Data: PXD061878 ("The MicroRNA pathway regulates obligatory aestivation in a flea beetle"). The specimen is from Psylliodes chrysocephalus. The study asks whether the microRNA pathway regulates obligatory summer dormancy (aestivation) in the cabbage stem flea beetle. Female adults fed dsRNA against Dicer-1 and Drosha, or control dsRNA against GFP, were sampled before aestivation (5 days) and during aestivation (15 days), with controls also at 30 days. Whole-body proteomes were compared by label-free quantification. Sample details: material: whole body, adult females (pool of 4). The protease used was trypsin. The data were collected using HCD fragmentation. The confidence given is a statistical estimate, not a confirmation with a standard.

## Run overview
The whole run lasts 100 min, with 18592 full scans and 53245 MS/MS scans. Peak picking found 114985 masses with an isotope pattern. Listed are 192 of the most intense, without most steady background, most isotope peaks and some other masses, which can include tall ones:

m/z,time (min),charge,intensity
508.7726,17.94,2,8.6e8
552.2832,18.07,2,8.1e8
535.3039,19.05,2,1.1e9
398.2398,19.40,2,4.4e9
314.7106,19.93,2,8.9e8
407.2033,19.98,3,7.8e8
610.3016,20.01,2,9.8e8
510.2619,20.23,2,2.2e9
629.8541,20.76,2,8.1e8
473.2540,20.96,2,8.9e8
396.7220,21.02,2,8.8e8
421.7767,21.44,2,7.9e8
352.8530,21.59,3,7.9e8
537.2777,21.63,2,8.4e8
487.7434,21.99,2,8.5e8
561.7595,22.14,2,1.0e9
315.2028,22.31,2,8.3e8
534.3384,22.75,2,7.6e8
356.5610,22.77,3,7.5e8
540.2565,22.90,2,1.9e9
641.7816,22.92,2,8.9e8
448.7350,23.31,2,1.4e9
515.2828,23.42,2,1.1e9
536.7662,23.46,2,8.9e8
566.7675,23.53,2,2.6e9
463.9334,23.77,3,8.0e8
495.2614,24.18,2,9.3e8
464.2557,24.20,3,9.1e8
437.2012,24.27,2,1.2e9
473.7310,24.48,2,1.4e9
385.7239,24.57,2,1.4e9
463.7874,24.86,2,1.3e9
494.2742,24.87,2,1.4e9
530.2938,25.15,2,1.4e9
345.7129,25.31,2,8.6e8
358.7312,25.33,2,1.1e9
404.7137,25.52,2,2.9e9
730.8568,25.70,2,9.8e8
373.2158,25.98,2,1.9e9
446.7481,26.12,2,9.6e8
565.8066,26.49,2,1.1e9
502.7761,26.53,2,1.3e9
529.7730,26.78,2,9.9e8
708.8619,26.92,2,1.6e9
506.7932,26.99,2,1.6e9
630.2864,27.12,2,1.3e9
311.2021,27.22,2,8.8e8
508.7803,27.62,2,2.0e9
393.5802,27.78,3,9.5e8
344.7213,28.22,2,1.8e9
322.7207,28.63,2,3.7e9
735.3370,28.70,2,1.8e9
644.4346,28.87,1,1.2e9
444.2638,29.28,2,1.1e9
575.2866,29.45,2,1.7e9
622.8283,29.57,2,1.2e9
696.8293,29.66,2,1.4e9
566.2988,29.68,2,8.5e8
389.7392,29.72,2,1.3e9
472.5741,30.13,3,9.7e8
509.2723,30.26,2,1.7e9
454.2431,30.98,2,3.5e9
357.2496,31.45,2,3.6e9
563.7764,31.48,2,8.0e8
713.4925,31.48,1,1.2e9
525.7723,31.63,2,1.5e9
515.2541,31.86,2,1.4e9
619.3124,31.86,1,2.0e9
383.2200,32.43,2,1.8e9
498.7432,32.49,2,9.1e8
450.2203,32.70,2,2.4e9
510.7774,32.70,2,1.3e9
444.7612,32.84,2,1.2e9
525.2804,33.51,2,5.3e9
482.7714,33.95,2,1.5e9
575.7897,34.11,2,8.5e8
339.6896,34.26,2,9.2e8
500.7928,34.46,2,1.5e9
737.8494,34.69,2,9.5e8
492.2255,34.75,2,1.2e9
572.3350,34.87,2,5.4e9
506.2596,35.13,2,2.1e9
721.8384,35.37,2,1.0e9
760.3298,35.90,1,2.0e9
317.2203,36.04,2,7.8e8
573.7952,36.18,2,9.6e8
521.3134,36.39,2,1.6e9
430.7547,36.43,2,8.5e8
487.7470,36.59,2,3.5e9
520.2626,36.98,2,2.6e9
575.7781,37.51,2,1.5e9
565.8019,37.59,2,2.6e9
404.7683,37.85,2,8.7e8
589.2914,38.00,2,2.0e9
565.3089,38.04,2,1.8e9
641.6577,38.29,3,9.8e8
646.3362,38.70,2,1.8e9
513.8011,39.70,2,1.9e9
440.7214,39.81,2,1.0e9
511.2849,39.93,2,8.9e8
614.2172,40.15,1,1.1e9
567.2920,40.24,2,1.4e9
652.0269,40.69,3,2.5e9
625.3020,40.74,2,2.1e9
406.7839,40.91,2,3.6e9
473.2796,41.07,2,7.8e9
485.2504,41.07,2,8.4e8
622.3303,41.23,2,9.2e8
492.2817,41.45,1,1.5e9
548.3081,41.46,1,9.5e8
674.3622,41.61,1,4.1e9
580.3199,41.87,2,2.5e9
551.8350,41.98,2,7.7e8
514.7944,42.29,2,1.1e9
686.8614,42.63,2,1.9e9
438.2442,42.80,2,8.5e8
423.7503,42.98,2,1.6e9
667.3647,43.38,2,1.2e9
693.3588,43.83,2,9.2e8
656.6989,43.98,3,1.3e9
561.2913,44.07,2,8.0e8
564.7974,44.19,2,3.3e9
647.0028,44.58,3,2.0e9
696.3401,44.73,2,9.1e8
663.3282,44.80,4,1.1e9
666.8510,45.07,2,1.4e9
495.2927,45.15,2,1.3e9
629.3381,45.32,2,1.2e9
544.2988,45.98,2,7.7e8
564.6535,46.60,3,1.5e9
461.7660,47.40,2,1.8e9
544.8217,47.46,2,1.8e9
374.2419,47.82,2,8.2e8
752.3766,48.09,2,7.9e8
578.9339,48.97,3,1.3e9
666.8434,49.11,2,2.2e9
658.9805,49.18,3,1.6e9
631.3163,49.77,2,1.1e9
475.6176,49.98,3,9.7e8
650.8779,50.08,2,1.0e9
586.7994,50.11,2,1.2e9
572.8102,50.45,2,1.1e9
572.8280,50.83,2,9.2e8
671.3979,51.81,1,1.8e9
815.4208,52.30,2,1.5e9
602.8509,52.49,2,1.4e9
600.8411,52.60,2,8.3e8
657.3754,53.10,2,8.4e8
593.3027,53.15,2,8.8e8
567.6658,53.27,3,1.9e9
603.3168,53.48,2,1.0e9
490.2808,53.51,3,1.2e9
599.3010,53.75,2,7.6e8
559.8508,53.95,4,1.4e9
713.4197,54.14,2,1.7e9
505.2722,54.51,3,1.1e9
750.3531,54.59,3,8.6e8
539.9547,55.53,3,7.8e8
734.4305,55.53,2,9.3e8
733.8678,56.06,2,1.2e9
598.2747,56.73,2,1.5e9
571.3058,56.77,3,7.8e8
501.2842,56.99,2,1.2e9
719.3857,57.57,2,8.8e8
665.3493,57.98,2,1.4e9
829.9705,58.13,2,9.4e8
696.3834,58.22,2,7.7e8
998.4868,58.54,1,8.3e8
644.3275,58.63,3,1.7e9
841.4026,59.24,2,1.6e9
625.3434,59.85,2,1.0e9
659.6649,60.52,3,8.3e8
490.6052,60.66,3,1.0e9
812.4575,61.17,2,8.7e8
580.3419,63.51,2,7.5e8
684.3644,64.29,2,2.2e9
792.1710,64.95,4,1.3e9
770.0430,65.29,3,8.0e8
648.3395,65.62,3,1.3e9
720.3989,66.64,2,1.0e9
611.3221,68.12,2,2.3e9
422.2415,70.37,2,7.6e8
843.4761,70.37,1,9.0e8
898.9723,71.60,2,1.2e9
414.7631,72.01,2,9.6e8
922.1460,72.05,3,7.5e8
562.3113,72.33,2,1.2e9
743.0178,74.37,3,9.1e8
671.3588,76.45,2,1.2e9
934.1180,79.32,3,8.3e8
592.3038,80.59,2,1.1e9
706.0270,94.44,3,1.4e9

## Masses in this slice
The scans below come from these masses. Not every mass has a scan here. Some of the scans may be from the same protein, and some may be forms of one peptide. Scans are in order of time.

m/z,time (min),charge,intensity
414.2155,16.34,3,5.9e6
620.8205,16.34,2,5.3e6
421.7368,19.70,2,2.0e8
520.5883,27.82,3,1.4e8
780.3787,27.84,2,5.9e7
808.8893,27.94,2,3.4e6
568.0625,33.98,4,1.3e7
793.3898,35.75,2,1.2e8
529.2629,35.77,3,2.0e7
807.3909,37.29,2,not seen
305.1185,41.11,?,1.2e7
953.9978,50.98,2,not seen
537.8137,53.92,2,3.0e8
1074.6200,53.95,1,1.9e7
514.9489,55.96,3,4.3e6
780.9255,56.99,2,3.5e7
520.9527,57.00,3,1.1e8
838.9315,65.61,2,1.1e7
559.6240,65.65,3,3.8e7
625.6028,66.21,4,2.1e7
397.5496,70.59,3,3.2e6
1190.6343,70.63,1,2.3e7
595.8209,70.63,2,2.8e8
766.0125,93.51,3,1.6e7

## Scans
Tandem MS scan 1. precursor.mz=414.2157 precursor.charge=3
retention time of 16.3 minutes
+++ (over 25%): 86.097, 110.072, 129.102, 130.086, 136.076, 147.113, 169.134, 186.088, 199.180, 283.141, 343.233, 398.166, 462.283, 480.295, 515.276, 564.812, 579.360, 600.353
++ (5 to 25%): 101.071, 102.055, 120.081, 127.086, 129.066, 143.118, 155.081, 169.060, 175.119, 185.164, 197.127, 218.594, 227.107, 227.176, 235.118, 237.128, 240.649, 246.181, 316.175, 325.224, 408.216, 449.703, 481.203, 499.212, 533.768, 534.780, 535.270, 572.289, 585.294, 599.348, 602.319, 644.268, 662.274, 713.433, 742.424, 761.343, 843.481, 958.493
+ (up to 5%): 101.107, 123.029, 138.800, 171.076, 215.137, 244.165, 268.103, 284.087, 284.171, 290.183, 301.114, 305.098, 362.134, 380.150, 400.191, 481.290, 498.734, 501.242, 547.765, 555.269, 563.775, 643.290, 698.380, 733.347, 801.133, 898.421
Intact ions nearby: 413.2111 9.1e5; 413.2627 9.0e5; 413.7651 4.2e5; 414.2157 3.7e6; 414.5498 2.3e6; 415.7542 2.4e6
Shortlist:
1. PGQDTYVHPVK (confident)
What each peak is:
- 110.072: immonium H
- 343.233: y3
- 136.076: immonium Y
- 147.113: y1
- 129.102: y1-H2O
- 398.166: b4
- 130.086: y1-NH3
- 169.134: internal PV-CO
- 283.141: b3
- 480.295: y4
- 186.088: internal GQ
- 579.360: y5
- 462.283: y4-H2O
- 742.424: y6
- 499.212: b5
- 958.493: y8
- 235.118: internal HP
- 481.203: b5-H2O
- 155.081: b2
- 197.127: internal PV
- 240.649: y4++
- 535.270: y9-NH3++
- 449.703: b8++
- 662.274: b6
- 761.343: b7
- 644.268: b6-H2O
- 127.086: a2
- 325.224: y3-H2O
- 246.181: y2
- 843.481: y7
- 572.289: y10++
- 101.071: immonium Q
- 408.216: p-H2O+++
- 534.780: y9-H2O++
- 733.347: a7
- 301.114: internal GQD
- 547.765: b10++
- 290.183: y5++
- 501.242: internal TYVH
- 563.775: y10-NH3++
- 101.107: immonium K
- 380.150: b4-H2O

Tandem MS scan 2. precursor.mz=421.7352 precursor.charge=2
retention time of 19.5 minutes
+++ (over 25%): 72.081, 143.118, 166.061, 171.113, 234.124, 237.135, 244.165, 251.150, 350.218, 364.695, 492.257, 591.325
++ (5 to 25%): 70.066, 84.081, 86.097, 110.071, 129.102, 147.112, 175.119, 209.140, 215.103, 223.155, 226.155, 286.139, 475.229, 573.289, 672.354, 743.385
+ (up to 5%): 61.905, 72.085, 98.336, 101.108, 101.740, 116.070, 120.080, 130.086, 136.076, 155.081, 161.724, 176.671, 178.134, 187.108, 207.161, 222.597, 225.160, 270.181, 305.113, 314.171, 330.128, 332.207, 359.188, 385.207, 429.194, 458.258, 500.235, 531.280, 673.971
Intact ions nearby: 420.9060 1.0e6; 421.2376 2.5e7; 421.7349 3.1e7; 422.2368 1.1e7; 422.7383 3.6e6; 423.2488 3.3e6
Shortlist:
1. VAVDVDPK (confident)
What each peak is:
- 244.165: y2
- 72.081: immonium V
- 143.118: a2
- 171.113: b2
- 129.102: y1-H2O
- 226.155: y2-H2O
- 147.112: y1
- 573.289: y5
- 672.354: y6
- 215.103: internal VD
- 70.066: immonium P
- 286.139: internal AVD
- 84.081: immonium K-NH3
- 743.385: y7
- 330.128: internal DVD
- 385.207: b4
- 458.258: y4
- 187.108: internal VD-CO
- 429.194: internal VDVD
- 101.108: immonium K
- 359.188: y3
- 270.181: b3
- 130.086: y1-NH3
- 314.171: internal VDV

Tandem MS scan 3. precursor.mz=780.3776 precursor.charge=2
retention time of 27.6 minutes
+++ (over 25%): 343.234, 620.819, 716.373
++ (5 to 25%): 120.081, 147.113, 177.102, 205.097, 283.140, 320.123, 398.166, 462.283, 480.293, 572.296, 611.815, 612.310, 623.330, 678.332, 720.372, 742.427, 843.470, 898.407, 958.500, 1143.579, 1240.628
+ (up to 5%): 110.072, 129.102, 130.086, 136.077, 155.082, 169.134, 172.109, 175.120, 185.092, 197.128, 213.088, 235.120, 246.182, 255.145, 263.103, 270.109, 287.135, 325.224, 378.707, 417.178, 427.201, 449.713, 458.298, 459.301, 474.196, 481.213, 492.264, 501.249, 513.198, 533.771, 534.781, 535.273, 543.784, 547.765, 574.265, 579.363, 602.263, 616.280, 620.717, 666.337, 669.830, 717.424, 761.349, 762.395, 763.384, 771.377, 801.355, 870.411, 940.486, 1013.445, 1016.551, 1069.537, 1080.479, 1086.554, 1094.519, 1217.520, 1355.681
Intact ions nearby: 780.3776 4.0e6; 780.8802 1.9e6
Compared with scan 1, the neutral mass is about 319.12 Da heavier. Shared peaks include scan 1's y2, y3, y4, y5, y6, y7, y8 and y10++. Shifted by that mass: that scan's b2 to 474.196 (b5 here), b3 to 602.263 (b6 here).
Shortlist:
1. GFDPGQDTYVHPVK (confident)
What each peak is:
- 620.819: y11++
- 343.234: y3
- 177.102: a2
- 1240.628: y11
- 205.097: b2
- 958.500: y8
- 480.293: y4
- 398.166: internal DPGQ
- 1143.579: y10
- 320.123: b3
- 843.470: y7
- 612.310: y11-NH3++
- 283.140: internal PGQ
- 147.113: y1
- 611.815: y11-H2O++
- 678.332: y12++
- 120.081: immonium F
- 462.283: y4-H2O
- 572.296: y10++
- 742.427: y6
- 129.102: y1-H2O
- 579.363: y5
- 1217.520: b11
- 1086.554: y9
- 197.128: internal PV
- 169.134: internal PV-CO
- 155.082: internal PG
- 263.103: internal FD
- 130.086: y1-NH3
- 534.781: y9-H2O++
- 213.088: internal DP
- 535.273: y9-NH3++
- 543.784: y9++
- 602.263: b6
- 235.120: internal HP
- 270.109: internal DPG
- 110.072: immonium H
- 185.092: internal DP-CO
- 246.182: y2
- 501.249: internal TYVH
- 1069.537: y9-NH3
- 325.224: y3-H2O
- 771.377: p-H2O++
- 940.486: y8-H2O
- 474.196: b5
- 136.077: immonium Y
- 574.265: a6
- 417.178: b4

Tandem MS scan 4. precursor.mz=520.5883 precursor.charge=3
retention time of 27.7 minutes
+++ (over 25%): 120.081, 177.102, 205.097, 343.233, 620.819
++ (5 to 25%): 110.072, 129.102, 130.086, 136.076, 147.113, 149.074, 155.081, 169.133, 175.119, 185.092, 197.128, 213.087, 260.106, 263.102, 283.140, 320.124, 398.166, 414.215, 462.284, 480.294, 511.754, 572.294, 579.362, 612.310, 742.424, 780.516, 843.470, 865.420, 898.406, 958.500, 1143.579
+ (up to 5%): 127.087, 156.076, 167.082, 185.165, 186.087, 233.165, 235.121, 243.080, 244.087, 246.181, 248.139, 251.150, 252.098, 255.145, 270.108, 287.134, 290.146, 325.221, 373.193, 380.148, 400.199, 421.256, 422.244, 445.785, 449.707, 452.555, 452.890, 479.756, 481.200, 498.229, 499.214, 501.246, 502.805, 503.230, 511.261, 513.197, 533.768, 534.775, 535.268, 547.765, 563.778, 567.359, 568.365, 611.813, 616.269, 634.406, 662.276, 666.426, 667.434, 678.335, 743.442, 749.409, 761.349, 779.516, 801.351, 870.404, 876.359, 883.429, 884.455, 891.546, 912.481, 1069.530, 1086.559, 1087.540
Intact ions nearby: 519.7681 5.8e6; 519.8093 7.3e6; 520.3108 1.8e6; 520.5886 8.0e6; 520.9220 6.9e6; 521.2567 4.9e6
The same neutral mass as scan 3, in a different charge state and at about the same time. Shared peaks include scan 3's y6, y7, y8, y9, y10, y10++, y11++ and y12++.
Shortlist:
1. GFDPGQDTYVHPVK (confident)
What each peak is:
- 177.102: a2
- 120.081: immonium F
- 205.097: b2
- 343.233: y3
- 620.819: y11++
- 414.215: y11+++
- 320.124: b3
- 147.113: y1
- 398.166: internal DPGQ
- 958.500: y8
- 480.294: y4
- 1143.579: y10
- 185.092: internal DP-CO
- 110.072: immonium H
- 263.102: internal FD
- 129.102: y1-H2O
- 283.140: internal PGQ
- 742.424: y6
- 843.470: y7
- 197.128: internal PV
- 136.076: immonium Y
- 130.086: y1-NH3
- 169.133: internal PV-CO
- 462.284: y4-H2O
- 572.294: y10++
- 579.362: y5
- 155.081: internal PG
- 612.310: y11-NH3++
- 213.087: internal DP
- 246.181: y2
- 535.268: y9-NH3++
- 678.335: y12++
- 611.813: y11-H2O++
- 270.108: internal DPG
- 1086.559: y9
- 186.087: internal GQ
- 422.244: y7++
- 534.775: y9-H2O++
- 400.199: internal YVH
- 235.121: internal HP
- 662.276: internal PGQDTY
- 127.087: internal PG-CO
- 1069.530: y9-NH3
- 479.756: y8++
- 501.246: internal TYVH
- 563.778: y10-NH3++
- 452.890: y12+++ M+1
- 325.221: y3-H2O
- 380.148: internal DTY
- 499.214: internal PGQDT
- 452.555: y12+++
Probable second peptide in the scan: MQLVAHLVK (2+), giving b2 260.106, b3 373.193, y5 567.359, y6 666.426, y7 779.516

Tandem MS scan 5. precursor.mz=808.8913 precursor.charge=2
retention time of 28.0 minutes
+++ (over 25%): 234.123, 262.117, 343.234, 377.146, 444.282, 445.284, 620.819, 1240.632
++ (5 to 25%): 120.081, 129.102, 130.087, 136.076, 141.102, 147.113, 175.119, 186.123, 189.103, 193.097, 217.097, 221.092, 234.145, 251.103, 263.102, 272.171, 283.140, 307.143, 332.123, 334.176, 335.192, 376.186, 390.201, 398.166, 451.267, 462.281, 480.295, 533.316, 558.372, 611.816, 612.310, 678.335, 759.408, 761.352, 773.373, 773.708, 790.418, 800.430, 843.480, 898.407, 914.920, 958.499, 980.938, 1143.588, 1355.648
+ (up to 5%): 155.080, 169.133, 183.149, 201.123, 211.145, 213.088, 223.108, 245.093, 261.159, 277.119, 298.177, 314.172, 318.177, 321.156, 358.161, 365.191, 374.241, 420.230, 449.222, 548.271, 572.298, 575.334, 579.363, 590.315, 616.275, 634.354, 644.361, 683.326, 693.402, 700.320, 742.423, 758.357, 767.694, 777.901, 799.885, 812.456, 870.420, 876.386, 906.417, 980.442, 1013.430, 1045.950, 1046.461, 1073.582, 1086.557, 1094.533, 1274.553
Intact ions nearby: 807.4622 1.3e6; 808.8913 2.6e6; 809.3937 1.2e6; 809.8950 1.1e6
Against scan 4, the neutral mass is about 57.02 Da heavier. Shared peaks include scan 4's y6, y7, y8, y9, y10, y10++, y11++ and y12++. Moved by the same mass: scan 4's b2 to 262.117, b3 to 377.146.
Shortlist:
1. [+57.0215]-GFDPGQDTYVHPVK (likely)
What each peak is:
- 620.819: y11++
- 234.123: a2
- 1240.632: y11
- 343.234: y3
- 377.146: b3
- 262.117: b2
- 147.113: y1
- 480.295: y4
- 398.166: internal DPGQ
- 958.499: y8
- 120.081: immonium F
- 129.102: y1-H2O
- 843.480: y7
- 1143.588: y10
- 283.140: internal PGQ
- 1355.648: y12
- 612.310: y11-NH3++
- 678.335: y12++
- 263.102: internal FD
- 611.816: y11-H2O++
- 462.281: y4-H2O
- 130.087: y1-NH3
- 136.076: immonium Y
- 579.363: y5
- 1086.557: y9
- 799.885: p-H2O++
- 1274.553: b11
- 213.088: internal DP
- 155.080: internal PG
- 742.423: y6
- 572.298: y10++

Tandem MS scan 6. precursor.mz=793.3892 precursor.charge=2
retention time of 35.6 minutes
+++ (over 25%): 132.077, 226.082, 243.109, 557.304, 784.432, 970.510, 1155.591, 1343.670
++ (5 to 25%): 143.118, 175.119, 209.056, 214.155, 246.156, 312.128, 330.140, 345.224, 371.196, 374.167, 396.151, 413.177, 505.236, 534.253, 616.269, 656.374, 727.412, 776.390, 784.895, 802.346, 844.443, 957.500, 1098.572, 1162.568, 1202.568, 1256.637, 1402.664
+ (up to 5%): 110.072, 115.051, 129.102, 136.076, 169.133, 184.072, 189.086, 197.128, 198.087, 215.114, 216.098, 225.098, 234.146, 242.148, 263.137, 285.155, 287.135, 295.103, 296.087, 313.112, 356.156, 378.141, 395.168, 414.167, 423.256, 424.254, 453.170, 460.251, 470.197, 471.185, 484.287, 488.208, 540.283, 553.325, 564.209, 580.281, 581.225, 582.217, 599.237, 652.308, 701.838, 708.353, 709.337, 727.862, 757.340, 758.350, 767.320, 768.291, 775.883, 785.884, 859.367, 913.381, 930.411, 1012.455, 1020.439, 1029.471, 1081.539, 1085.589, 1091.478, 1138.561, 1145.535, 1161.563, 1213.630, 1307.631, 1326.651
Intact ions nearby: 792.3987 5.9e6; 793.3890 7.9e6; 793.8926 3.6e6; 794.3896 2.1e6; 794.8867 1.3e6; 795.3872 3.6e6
Shortlist:
1. NQSTGQWGAVPDVAR (confident)
What each peak is:
- 557.304: y5
- 784.432: y8
- 243.109: b2
- 970.510: y9
- 1343.670: y13
- 1155.591: y11
- 226.082: b2-NH3
- 345.224: y3
- 656.374: y6
- 1256.637: y12
- 330.140: b3
- 727.412: y7
- 175.119: y1
- 413.177: b4-H2O
- 246.156: y2
- 312.128: b3-H2O
- 1098.572: y10
- 616.269: b6
- 374.167: internal QSTG
- 802.346: b7
- 197.128: internal VP
- 540.283: y5-NH3
- 599.237: b6-NH3
- 313.112: b3-NH3
- 470.197: b5-H2O
- 225.098: b2-H2O
- 1081.539: y10-NH3
- 488.208: b5
- 198.087: internal QS-H2O
- 930.411: b9
- 471.185: b5-NH3
- 1012.455: b10-NH3
- 913.381: b9-NH3
- 1326.651: y13-NH3
- 189.086: internal ST
- 215.114: a2
- 216.098: internal QS
- 1029.471: b10
- 460.251: y4
- 169.133: internal VP-CO
- 1138.561: y11-NH3
- 287.135: internal TGQ
- 859.367: b8

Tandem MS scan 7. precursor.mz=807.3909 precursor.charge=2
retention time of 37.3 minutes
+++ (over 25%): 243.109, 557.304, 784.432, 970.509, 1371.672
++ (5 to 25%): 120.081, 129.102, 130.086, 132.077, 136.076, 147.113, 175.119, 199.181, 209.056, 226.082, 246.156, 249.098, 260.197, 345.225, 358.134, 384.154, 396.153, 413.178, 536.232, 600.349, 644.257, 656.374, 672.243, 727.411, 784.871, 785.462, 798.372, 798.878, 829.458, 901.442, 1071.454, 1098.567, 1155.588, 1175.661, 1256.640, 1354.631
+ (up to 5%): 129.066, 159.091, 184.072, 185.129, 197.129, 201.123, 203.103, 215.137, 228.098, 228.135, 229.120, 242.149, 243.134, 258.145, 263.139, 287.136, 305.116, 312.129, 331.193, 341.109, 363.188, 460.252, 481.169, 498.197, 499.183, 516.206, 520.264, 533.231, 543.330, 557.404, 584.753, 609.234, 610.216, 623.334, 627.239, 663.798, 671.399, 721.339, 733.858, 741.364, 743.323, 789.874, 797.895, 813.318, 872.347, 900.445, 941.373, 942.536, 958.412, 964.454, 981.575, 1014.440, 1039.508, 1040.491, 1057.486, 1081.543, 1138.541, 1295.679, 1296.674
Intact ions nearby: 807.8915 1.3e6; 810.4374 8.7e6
Against scan 6, the neutral mass is about 28.00 Da heavier. The peaks in common include scan 6's y5, y6, y7, y8, y9, y10, y11 and y12. Shifted by that mass: scan 6's b3 to 358.134, b5 to 516.206, y13 to 1371.672.
Shortlist:
1. NQS[+27.9949]TGQWGAVPDVAR (probable)
What each peak is:
- 557.304: y5
- 784.432: y8
- 970.509: y9
- 243.109: b2
- 1371.672: y13
- 345.225: y3
- 656.374: y6
- 226.082: b2-NH3
- 1155.588: y11
- 175.119: y1
- 1256.640: y12
- 727.411: y7
- 798.878: p-NH3++
- 246.156: y2
- 1098.567: y10
- 1354.631: y13-NH3
- 358.134: b3
- 341.109: b3-NH3
- 1081.543: y10-NH3
- 498.197: b5-H2O
- 627.239: b6-NH3
- 941.373: b9-NH3
- 129.066: internal GA
- 197.129: internal VP
- 516.206: b5
- 813.318: b7-NH3
- 741.364: y14-H2O++
- 460.252: y4
- 159.091: immonium W
- 228.135: internal GAV
- 287.136: internal TGQ
- 499.183: b5-NH3

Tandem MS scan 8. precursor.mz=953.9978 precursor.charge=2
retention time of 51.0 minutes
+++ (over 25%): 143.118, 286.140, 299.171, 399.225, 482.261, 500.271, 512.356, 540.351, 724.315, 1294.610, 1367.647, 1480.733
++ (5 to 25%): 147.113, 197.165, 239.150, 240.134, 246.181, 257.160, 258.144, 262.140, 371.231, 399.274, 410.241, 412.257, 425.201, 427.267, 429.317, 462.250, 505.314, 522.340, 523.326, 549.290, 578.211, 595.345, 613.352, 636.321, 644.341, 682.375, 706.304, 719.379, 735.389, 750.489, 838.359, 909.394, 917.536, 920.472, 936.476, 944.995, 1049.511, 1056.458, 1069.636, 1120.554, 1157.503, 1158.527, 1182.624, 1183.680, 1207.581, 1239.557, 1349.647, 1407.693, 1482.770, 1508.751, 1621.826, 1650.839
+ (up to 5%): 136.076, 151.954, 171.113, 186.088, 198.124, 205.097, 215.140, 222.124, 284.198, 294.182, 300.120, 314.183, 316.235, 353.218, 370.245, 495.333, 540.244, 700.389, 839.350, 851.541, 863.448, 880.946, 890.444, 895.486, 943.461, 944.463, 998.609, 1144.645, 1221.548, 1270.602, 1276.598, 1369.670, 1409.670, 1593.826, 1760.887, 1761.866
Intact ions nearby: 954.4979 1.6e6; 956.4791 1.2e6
Shortlist:
1. KQGILPLTFANPSDYDK (confident)
What each peak is:
- 1367.647: y12
- 540.351: b5
- 724.315: y6
- 143.118: internal GI-CO
- 1480.733: y13
- 299.171: internal QGI
- 512.356: a5
- 427.267: b4
- 1650.839: y15
- 425.201: y3
- 838.359: y7
- 1183.680: b11
- 240.134: b2-NH3
- 147.113: y1
- 1157.503: y10
- 909.394: y8
- 239.150: b2-H2O
- 1056.458: y9
- 262.140: y2
- 410.241: b4-NH3
- 257.160: b2
- 412.257: internal QGIL
- 944.995: p-H2O++
- 523.326: b5-NH3
- 578.211: internal PSDYD
- 522.340: b5-H2O
- 399.274: a4
- 750.489: b7
- 644.341: internal PLTFAN
- 1349.647: y12-H2O
- 1069.636: b10
- 706.304: y6-H2O
- 851.541: b8
- 1270.602: y11
- 186.088: internal QG
- 1761.866: y16-NH3
- 300.120: internal PSD
- 284.198: internal GIL
- 136.076: immonium Y
- 215.140: internal LT
- 1593.826: y14
- 314.183: b3
- 998.609: b9
- 880.946: b16++
- 171.113: internal GI
- 1760.887: b16

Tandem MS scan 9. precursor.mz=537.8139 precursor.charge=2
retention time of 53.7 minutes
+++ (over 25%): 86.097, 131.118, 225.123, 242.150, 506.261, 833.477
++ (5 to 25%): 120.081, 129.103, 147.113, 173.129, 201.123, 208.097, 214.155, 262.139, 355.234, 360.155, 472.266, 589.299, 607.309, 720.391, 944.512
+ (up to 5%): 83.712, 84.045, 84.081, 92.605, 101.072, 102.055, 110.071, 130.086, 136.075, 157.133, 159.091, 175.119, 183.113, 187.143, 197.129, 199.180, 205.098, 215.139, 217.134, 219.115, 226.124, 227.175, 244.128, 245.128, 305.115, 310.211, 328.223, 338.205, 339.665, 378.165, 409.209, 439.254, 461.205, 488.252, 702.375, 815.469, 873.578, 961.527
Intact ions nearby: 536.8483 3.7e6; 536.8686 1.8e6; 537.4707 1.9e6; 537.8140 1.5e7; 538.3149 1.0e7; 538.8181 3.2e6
Shortlist:
1. LQLLTPFDK (confident)
What each peak is:
- 86.097: immonium L/I
- 242.150: b2
- 506.261: y4
- 833.477: y7
- 225.123: b2-NH3
- 607.309: y5
- 720.391: y6
- 472.266: y8-H2O++
- 355.234: b3
- 262.139: y2
- 360.155: internal PFD
- 214.155: a2
- 120.081: immonium F
- 129.103: y1-H2O
- 147.113: y1
- 944.512: y8-NH3
- 589.299: y5-H2O
- 199.180: internal LL-CO
- 409.209: y3
- 227.175: internal LL
- 197.129: internal LT-H2O
- 488.252: y4-H2O
- 461.205: internal TPFD
- 84.081: immonium K-NH3
- 815.469: y7-H2O
- 702.375: y6-H2O
- 245.128: internal PF
- 217.134: internal PF-CO
- 215.139: internal LT
- 338.205: b3-NH3
- 328.223: internal LLT
- 310.211: internal LLT-H2O
- 130.086: y1-NH3
- 961.527: y8
- 101.072: immonium Q
- 187.143: internal LT-CO
- 244.128: y2-H2O
- 84.045: immonium Q-NH3

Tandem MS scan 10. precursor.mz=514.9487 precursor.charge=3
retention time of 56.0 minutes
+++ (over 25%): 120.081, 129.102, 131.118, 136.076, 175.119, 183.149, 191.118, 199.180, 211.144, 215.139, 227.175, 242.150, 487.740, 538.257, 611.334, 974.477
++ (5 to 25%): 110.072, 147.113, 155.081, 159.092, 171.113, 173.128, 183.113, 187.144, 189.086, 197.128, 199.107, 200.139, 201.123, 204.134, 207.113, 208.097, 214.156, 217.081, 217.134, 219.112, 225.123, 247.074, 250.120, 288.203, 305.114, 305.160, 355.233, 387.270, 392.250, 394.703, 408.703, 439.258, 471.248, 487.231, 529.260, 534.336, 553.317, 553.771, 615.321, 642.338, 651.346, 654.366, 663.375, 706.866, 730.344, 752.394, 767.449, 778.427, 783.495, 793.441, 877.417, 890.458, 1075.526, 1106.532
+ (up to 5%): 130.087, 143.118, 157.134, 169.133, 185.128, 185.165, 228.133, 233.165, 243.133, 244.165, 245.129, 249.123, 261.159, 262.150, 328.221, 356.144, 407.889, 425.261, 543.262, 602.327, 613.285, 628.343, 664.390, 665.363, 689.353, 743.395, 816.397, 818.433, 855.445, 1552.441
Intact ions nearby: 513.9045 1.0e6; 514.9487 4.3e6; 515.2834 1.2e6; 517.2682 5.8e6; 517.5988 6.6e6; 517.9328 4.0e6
Against scan 9, this peptide measures about 468.21 Da heavier. The peaks in common include that scan's b2, b3 and y1. Moved by the same mass: that scan's y2 to 730.344 (y6 here), y3 to 877.417 (y7 here), y4 to 974.477 (y8 here), y5 to 1075.526 (y9 here).
Shortlist:
1. LQLLTPFDKWD[-18.0106]GK (probable)
What each peak is:
- 120.081: immonium F
- 487.740: y8++
- 974.477: y8
- 242.150: b2
- 129.102: y1-H2O
- 538.257: y9++
- 225.123: b2-NH3
- 730.344: y6
- 1075.526: y9
- 877.417: y7
- 706.866: y12-NH3++
- 147.113: y1
- 651.346: y11++
- 204.134: y2
- 487.231: y4
- 159.092: immonium W
- 214.156: a2
- 615.321: y5
- 642.338: y11-H2O++
- 355.233: b3
- 529.260: y9-H2O++
- 328.221: internal LLT
- 130.087: y1-NH3

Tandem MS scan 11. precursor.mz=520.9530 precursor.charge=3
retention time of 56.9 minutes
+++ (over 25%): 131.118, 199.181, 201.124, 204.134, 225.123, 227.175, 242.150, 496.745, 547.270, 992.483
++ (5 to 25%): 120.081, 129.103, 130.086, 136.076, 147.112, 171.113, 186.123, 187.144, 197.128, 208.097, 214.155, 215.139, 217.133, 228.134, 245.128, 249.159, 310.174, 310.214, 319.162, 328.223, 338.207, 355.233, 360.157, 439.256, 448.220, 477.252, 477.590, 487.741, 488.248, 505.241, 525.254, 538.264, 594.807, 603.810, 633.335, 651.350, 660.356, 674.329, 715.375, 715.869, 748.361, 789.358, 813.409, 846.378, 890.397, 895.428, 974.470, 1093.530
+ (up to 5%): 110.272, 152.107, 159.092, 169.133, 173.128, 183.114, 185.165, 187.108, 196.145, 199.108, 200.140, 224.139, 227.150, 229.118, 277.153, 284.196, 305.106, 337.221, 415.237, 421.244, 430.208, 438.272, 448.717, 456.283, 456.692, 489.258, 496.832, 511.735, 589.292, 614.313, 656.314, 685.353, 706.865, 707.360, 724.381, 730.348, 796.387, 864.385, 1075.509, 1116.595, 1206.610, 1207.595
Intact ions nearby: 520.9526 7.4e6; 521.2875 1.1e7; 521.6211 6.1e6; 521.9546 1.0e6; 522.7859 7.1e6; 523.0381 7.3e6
Against scan 10, this peptide measures about 18.01 Da heavier. Recurring here: scan 10's b2, b3, y1 and y2. Shifted by that mass: scan 10's y4 to 505.241, y5 to 633.335, y6 to 748.361, y7 to 895.428, y8 to 992.483.
Shortlist:
1. LQLLTPFDKWDGK (confident)
What each peak is:
- 496.745: y8++
- 242.150: b2
- 992.483: y8
- 204.134: y2
- 227.175: internal LL
- 547.270: y9++
- 199.181: internal LL-CO
- 225.123: b2-NH3
- 1093.530: y9
- 215.139: internal LT
- 129.103: y1-H2O
- 214.155: a2
- 660.356: y11++
- 197.128: internal LT-H2O
- 789.358: internal PFDKWD
- 748.361: y6
- 895.428: y7
- 538.264: y9-H2O++
- 355.233: b3
- 633.335: y5
- 187.144: internal LT-CO
- 328.223: internal LLT
- 488.248: internal PFDK
- 505.241: y4
- 715.869: y12-NH3++
- 120.081: immonium F
- 338.207: b3-NH3
- 651.350: y11-H2O++
- 487.741: y8-H2O++
- 147.112: y1
- 360.157: internal PFD
- 217.133: internal PF-CO
- 310.214: internal LLT-H2O
- 186.123: y2-H2O
- 245.128: internal PF
- 319.162: y3
- 603.810: y10++
- 715.375: y12-H2O++
- 974.470: y8-H2O
- 130.086: y1-NH3
- 171.113: internal TP-CO
- 674.329: internal PFDKW
- 594.807: y10-H2O++
- 448.220: y7++
- 159.092: immonium W
- 187.108: y2-NH3
- 224.139: b2-H2O
- 724.381: y12++
- 430.208: internal DKW
- 199.108: internal TP
- 1206.610: y10
- 730.348: y6-H2O
- 337.221: b3-H2O
- 456.283: internal QLLT

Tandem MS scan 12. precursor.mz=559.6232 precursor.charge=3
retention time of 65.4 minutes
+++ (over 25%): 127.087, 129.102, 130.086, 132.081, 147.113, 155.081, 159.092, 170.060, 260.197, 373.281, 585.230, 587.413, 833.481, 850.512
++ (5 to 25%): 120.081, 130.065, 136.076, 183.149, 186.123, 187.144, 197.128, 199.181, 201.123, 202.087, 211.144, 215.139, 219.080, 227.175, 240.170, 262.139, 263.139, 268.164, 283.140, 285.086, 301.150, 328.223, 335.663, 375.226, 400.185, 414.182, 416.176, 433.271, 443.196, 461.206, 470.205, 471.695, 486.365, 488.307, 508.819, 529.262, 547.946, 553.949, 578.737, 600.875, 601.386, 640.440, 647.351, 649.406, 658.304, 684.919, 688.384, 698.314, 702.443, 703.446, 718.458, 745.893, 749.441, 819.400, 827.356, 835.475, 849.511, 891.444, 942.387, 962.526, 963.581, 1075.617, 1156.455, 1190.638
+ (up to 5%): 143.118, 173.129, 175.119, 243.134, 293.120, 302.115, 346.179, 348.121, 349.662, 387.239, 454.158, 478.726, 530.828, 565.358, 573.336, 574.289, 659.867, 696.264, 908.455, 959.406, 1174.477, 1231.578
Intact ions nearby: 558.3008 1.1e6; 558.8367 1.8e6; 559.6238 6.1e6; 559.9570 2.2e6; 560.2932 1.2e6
Shortlist:
1. WDGKDLEDMTILIK (confident)
What each peak is:
- 159.092: immonium W
- 129.102: y1-H2O
- 147.113: y1
- 833.481: y7
- 585.230: b5-NH3
- 260.197: y2
- 130.086: y1-NH3
- 587.413: y5
- 373.281: y3
- 745.893: y13++
- 553.949: p-NH3+++
- 962.526: y8
- 486.365: y4
- 698.314: b6-NH3
- 718.458: y6
- 328.223: internal TIL
- 942.387: b8-NH3
- 688.384: y12++
- 416.176: internal DGKD
- 471.695: b8-NH3++
- 1190.638: y10
- 1075.617: y9
- 461.206: internal DMTI
- 301.150: internal DGK
- 187.144: y3++
- 827.356: b7-NH3
- 414.182: b7-NH3++
- 470.205: b4-NH3
- 302.115: b2
- 348.121: internal DMT
- 659.867: y11++
- 959.406: b8
- 1174.477: b10-NH3
- 349.662: b6-NH3++
- 346.179: internal MTI
- 293.120: b5-NH3++

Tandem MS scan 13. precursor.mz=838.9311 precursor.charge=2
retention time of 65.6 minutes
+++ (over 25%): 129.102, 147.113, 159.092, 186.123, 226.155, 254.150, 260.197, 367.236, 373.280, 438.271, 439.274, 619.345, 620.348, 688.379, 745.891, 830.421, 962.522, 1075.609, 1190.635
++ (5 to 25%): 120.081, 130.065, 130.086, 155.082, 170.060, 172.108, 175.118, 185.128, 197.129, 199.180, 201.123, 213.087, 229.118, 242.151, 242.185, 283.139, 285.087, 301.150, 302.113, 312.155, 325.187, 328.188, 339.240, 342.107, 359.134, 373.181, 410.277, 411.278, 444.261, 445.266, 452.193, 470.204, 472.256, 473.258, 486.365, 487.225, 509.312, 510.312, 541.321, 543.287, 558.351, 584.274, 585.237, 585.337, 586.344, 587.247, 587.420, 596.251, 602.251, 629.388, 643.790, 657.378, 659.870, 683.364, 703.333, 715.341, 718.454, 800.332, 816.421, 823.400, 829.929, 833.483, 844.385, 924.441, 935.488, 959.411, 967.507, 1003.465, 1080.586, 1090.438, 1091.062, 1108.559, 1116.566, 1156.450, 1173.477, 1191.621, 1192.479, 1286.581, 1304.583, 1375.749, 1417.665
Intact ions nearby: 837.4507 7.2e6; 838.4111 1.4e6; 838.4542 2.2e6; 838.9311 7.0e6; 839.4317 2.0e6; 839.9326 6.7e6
The same neutral mass as scan 12, in a different charge state and at about the same time. Recurring here: scan 12's y6, y7, y8, y9, y10, y11++, y12++ and y13++.
Shortlist:
1. WDGKDLEDMTILIK (confident)
What each peak is:
- 1190.635: y10
- 688.379: y12++
- 129.102: y1-H2O
- 260.197: y2
- 147.113: y1
- 159.092: immonium W
- 373.280: y3
- 830.421: p-NH3++
- 186.123: internal GK
- 962.522: y8
- 745.891: y13++
- 1075.609: y9
- 587.247: b10-H2O++
- 130.086: y1-NH3
- 833.483: y7
- 1304.583: b11
- 229.118: internal DL
- 829.929: p-H2O++
- 602.251: b5
- 718.454: y6
- 470.204: b4-NH3
- 1417.665: b12
- 302.113: b2
- 596.251: b10++
- 301.150: internal DGK
- 1375.749: y12
- 643.790: b11-H2O++
- 486.365: y4
- 715.341: b6
- 1286.581: b11-H2O
- 659.870: y11++
- 359.134: b3
- 959.411: b8
- 201.123: internal DL-CO
- 242.185: y2-H2O
- 487.225: b4
- 844.385: b7

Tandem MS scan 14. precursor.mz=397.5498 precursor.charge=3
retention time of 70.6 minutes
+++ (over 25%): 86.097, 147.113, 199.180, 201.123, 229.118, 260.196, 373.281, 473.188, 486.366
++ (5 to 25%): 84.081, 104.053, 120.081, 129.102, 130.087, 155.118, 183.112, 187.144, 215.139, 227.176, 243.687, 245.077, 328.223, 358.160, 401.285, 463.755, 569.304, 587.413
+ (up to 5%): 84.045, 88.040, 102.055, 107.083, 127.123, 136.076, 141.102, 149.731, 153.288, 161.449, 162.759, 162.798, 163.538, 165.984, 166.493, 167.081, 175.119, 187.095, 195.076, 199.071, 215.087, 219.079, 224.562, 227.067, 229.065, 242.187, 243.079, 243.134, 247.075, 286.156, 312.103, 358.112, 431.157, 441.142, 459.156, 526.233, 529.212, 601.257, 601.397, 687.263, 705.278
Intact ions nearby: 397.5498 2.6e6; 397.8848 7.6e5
Compared with scan 13, this peptide measures about 486.22 Da lighter. The peaks in common include scan 13's y1, y2, y3 and y4. Moved by the same mass: that scan's b6 to 229.118 (b2 here), b7 to 358.160 (b3 here), b8 to 473.188 (b4 here).
Shortlist:
1. DLEDMTILIK (confident)
What each peak is:
- 86.097: immonium L/I
- 201.123: a2
- 373.281: y3
- 147.113: y1
- 260.196: y2
- 199.180: internal IL-CO
- 229.118: b2
- 473.188: b4
- 486.366: y4
- 130.087: y1-NH3
- 104.053: immonium M
- 227.176: internal IL
- 587.413: y5
- 129.102: y1-H2O
- 84.081: immonium K-NH3
- 187.144: y3++
- 358.160: b3
- 328.223: internal TIL
- 245.077: internal ED
- 215.139: internal TI
- 243.687: y4++
- 88.040: a1
- 227.067: internal ED-H2O
- 102.055: immonium E
- 84.045: immonium E-H2O
- 687.263: b6-H2O
- 247.075: internal DM
- 243.134: internal LE
- 705.278: b6
- 242.187: y2-H2O
- 219.079: internal DM-CO

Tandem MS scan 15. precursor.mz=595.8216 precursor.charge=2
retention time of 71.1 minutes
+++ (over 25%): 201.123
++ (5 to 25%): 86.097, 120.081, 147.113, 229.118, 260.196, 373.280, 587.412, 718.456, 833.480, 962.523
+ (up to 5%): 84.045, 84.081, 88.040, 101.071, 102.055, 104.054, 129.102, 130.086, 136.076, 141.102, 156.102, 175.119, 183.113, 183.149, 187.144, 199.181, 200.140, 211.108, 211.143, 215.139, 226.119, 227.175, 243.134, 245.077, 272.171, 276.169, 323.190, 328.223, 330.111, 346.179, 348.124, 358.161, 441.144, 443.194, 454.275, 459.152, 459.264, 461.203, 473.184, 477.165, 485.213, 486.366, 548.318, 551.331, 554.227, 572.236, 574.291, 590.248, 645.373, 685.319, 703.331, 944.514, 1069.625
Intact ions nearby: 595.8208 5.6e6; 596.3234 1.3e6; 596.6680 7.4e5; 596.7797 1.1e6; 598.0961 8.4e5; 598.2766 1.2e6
Same neutral mass as scan 14, at another charge. Recurring here: that scan's b2, b3, b4, y1, y2, y3, y4 and y5.
Shortlist:
1. DLEDMTILIK (confident)
What each peak is:
- 201.123: a2
- 229.118: b2
- 86.097: immonium L/I
- 962.523: y8
- 833.480: y7
- 373.280: y3
- 147.113: y1
- 260.196: y2
- 718.456: y6
- 587.412: y5
- 129.102: y1-H2O
- 486.366: y4
- 102.055: immonium E
- 130.086: y1-NH3
- 944.514: y8-H2O
- 461.203: internal DMTI
- 215.139: internal TI
- 358.161: b3
- 243.134: internal LE
- 348.124: internal DMT
- 199.181: internal IL-CO
- 104.054: immonium M
- 328.223: internal TIL
- 88.040: a1
- 473.184: b4
- 477.165: internal EDMT
- 84.081: immonium K-NH3
- 330.111: internal DMT-H2O
- 227.175: internal IL
- 459.264: internal MTIL
- 84.045: immonium E-H2O
- 245.077: internal ED
- 187.144: internal TI-CO
- 346.179: internal MTI
- 211.108: b2-H2O

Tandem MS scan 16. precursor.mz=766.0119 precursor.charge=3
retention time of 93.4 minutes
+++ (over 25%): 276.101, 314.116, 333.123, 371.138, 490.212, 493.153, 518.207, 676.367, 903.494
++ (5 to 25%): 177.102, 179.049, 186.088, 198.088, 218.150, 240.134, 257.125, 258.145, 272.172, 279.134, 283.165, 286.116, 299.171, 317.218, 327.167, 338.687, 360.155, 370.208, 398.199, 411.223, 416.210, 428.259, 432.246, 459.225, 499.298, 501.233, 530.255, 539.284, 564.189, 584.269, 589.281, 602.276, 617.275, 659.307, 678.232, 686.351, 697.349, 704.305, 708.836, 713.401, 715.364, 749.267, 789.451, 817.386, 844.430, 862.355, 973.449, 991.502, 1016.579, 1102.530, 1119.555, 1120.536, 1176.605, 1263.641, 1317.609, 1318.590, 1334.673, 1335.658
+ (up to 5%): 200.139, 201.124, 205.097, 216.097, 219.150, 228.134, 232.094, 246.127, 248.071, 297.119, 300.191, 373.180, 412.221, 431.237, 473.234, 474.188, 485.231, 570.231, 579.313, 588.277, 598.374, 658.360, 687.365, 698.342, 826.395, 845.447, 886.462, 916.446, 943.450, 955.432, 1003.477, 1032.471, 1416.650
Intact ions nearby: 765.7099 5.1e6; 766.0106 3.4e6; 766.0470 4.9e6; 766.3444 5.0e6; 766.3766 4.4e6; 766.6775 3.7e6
Shortlist:
1. DGISQTLEEFGGTVLANAC[+57.0215]GPC[+57.0215] (confident)
What each peak is:
- 276.101: y2
- 333.123: y3
- 493.153: y4
- 179.049: y1
- 1317.609: b13-H2O
- 564.189: y5
- 749.267: y7
- 973.449: b9
- 258.145: a3
- 862.355: y8
- 602.276: b6
- 370.208: internal LANA
- 299.171: internal LAN
- 715.364: b7
- 678.232: y6
- 1318.590: b13-NH3
- 697.349: b7-H2O
- 198.088: internal GGT-H2O
- 257.125: internal ANA
- 501.233: b5
- 584.269: b6-H2O
- 826.395: b8-H2O
- 473.234: a5
- 955.432: b9-H2O
- 687.365: a7
- 1416.650: b14-H2O
- 216.097: internal GGT
- 698.342: b7-NH3

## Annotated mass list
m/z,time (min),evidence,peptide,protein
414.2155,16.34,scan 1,PGQDTYVHPVK,"Aconitate hydratase, mitochondrial (A0A9P0GMS2)"
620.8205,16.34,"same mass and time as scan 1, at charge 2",PGQDTYVHPVK,"Aconitate hydratase, mitochondrial (A0A9P0GMS2)"
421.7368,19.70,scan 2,VAVDVDPK,"Aconitate hydratase, mitochondrial (A0A9P0GMS2)"
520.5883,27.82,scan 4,GFDPGQDTYVHPVK,"Aconitate hydratase, mitochondrial (A0A9P0GMS2)"
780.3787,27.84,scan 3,GFDPGQDTYVHPVK,"Aconitate hydratase, mitochondrial (A0A9P0GMS2)"
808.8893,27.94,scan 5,[+57.0215]-GFDPGQDTYVHPVK (uncertain),"Aconitate hydratase, mitochondrial (A0A9P0GMS2), if the peptide is right"
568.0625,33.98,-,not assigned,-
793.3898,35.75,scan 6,NQSTGQWGAVPDVAR,"Aconitate hydratase, mitochondrial (A0A9P0GMS2)"
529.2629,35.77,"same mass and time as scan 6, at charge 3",NQSTGQWGAVPDVAR,"Aconitate hydratase, mitochondrial (A0A9P0GMS2)"
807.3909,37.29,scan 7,NQS[+27.9949]TGQWGAVPDVAR,"Aconitate hydratase, mitochondrial (A0A9P0GMS2)"
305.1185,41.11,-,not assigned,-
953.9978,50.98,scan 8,KQGILPLTFANPSDYDK,"Aconitate hydratase, mitochondrial (A0A9P0GMS2)"
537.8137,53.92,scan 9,LQLLTPFDK,"Aconitate hydratase, mitochondrial (A0A9P0GMS2)"
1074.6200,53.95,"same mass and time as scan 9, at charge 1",LQLLTPFDK,"Aconitate hydratase, mitochondrial (A0A9P0GMS2)"
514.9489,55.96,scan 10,LQLLTPFDKWD[-18.0106]GK,"Aconitate hydratase, mitochondrial (A0A9P0GMS2)"
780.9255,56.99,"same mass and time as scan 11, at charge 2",LQLLTPFDKWDGK,"Aconitate hydratase, mitochondrial (A0A9P0GMS2)"
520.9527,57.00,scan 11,LQLLTPFDKWDGK,"Aconitate hydratase, mitochondrial (A0A9P0GMS2)"
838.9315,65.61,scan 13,WDGKDLEDMTILIK,"Aconitate hydratase, mitochondrial (A0A9P0GMS2)"
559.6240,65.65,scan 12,WDGKDLEDMTILIK,"Aconitate hydratase, mitochondrial (A0A9P0GMS2)"
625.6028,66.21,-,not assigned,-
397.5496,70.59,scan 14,DLEDMTILIK,"Aconitate hydratase, mitochondrial (A0A9P0GMS2)"
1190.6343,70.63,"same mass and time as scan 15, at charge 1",DLEDMTILIK,"Aconitate hydratase, mitochondrial (A0A9P0GMS2)"
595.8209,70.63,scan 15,DLEDMTILIK,"Aconitate hydratase, mitochondrial (A0A9P0GMS2)"
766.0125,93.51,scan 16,DGISQTLEEFGGTVLANAC[+57.0215]GPC[+57.0215],"Aconitate hydratase, mitochondrial (A0A9P0GMS2)"

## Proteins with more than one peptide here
- Scans 1, 2, 3, 4, 6, 7, 8, 9, 10, 11, 12, 13, 14, 15 and 16: 10 peptides of Aconitate hydratase, mitochondrial (PSYICH_LOCUS15597, A0A9P0GMS2). These scans cover residues 436-457, 542-555, 560-567, 571-593, 640-654 and 707-723 of its 786 residues. Scan 5 may belong here too.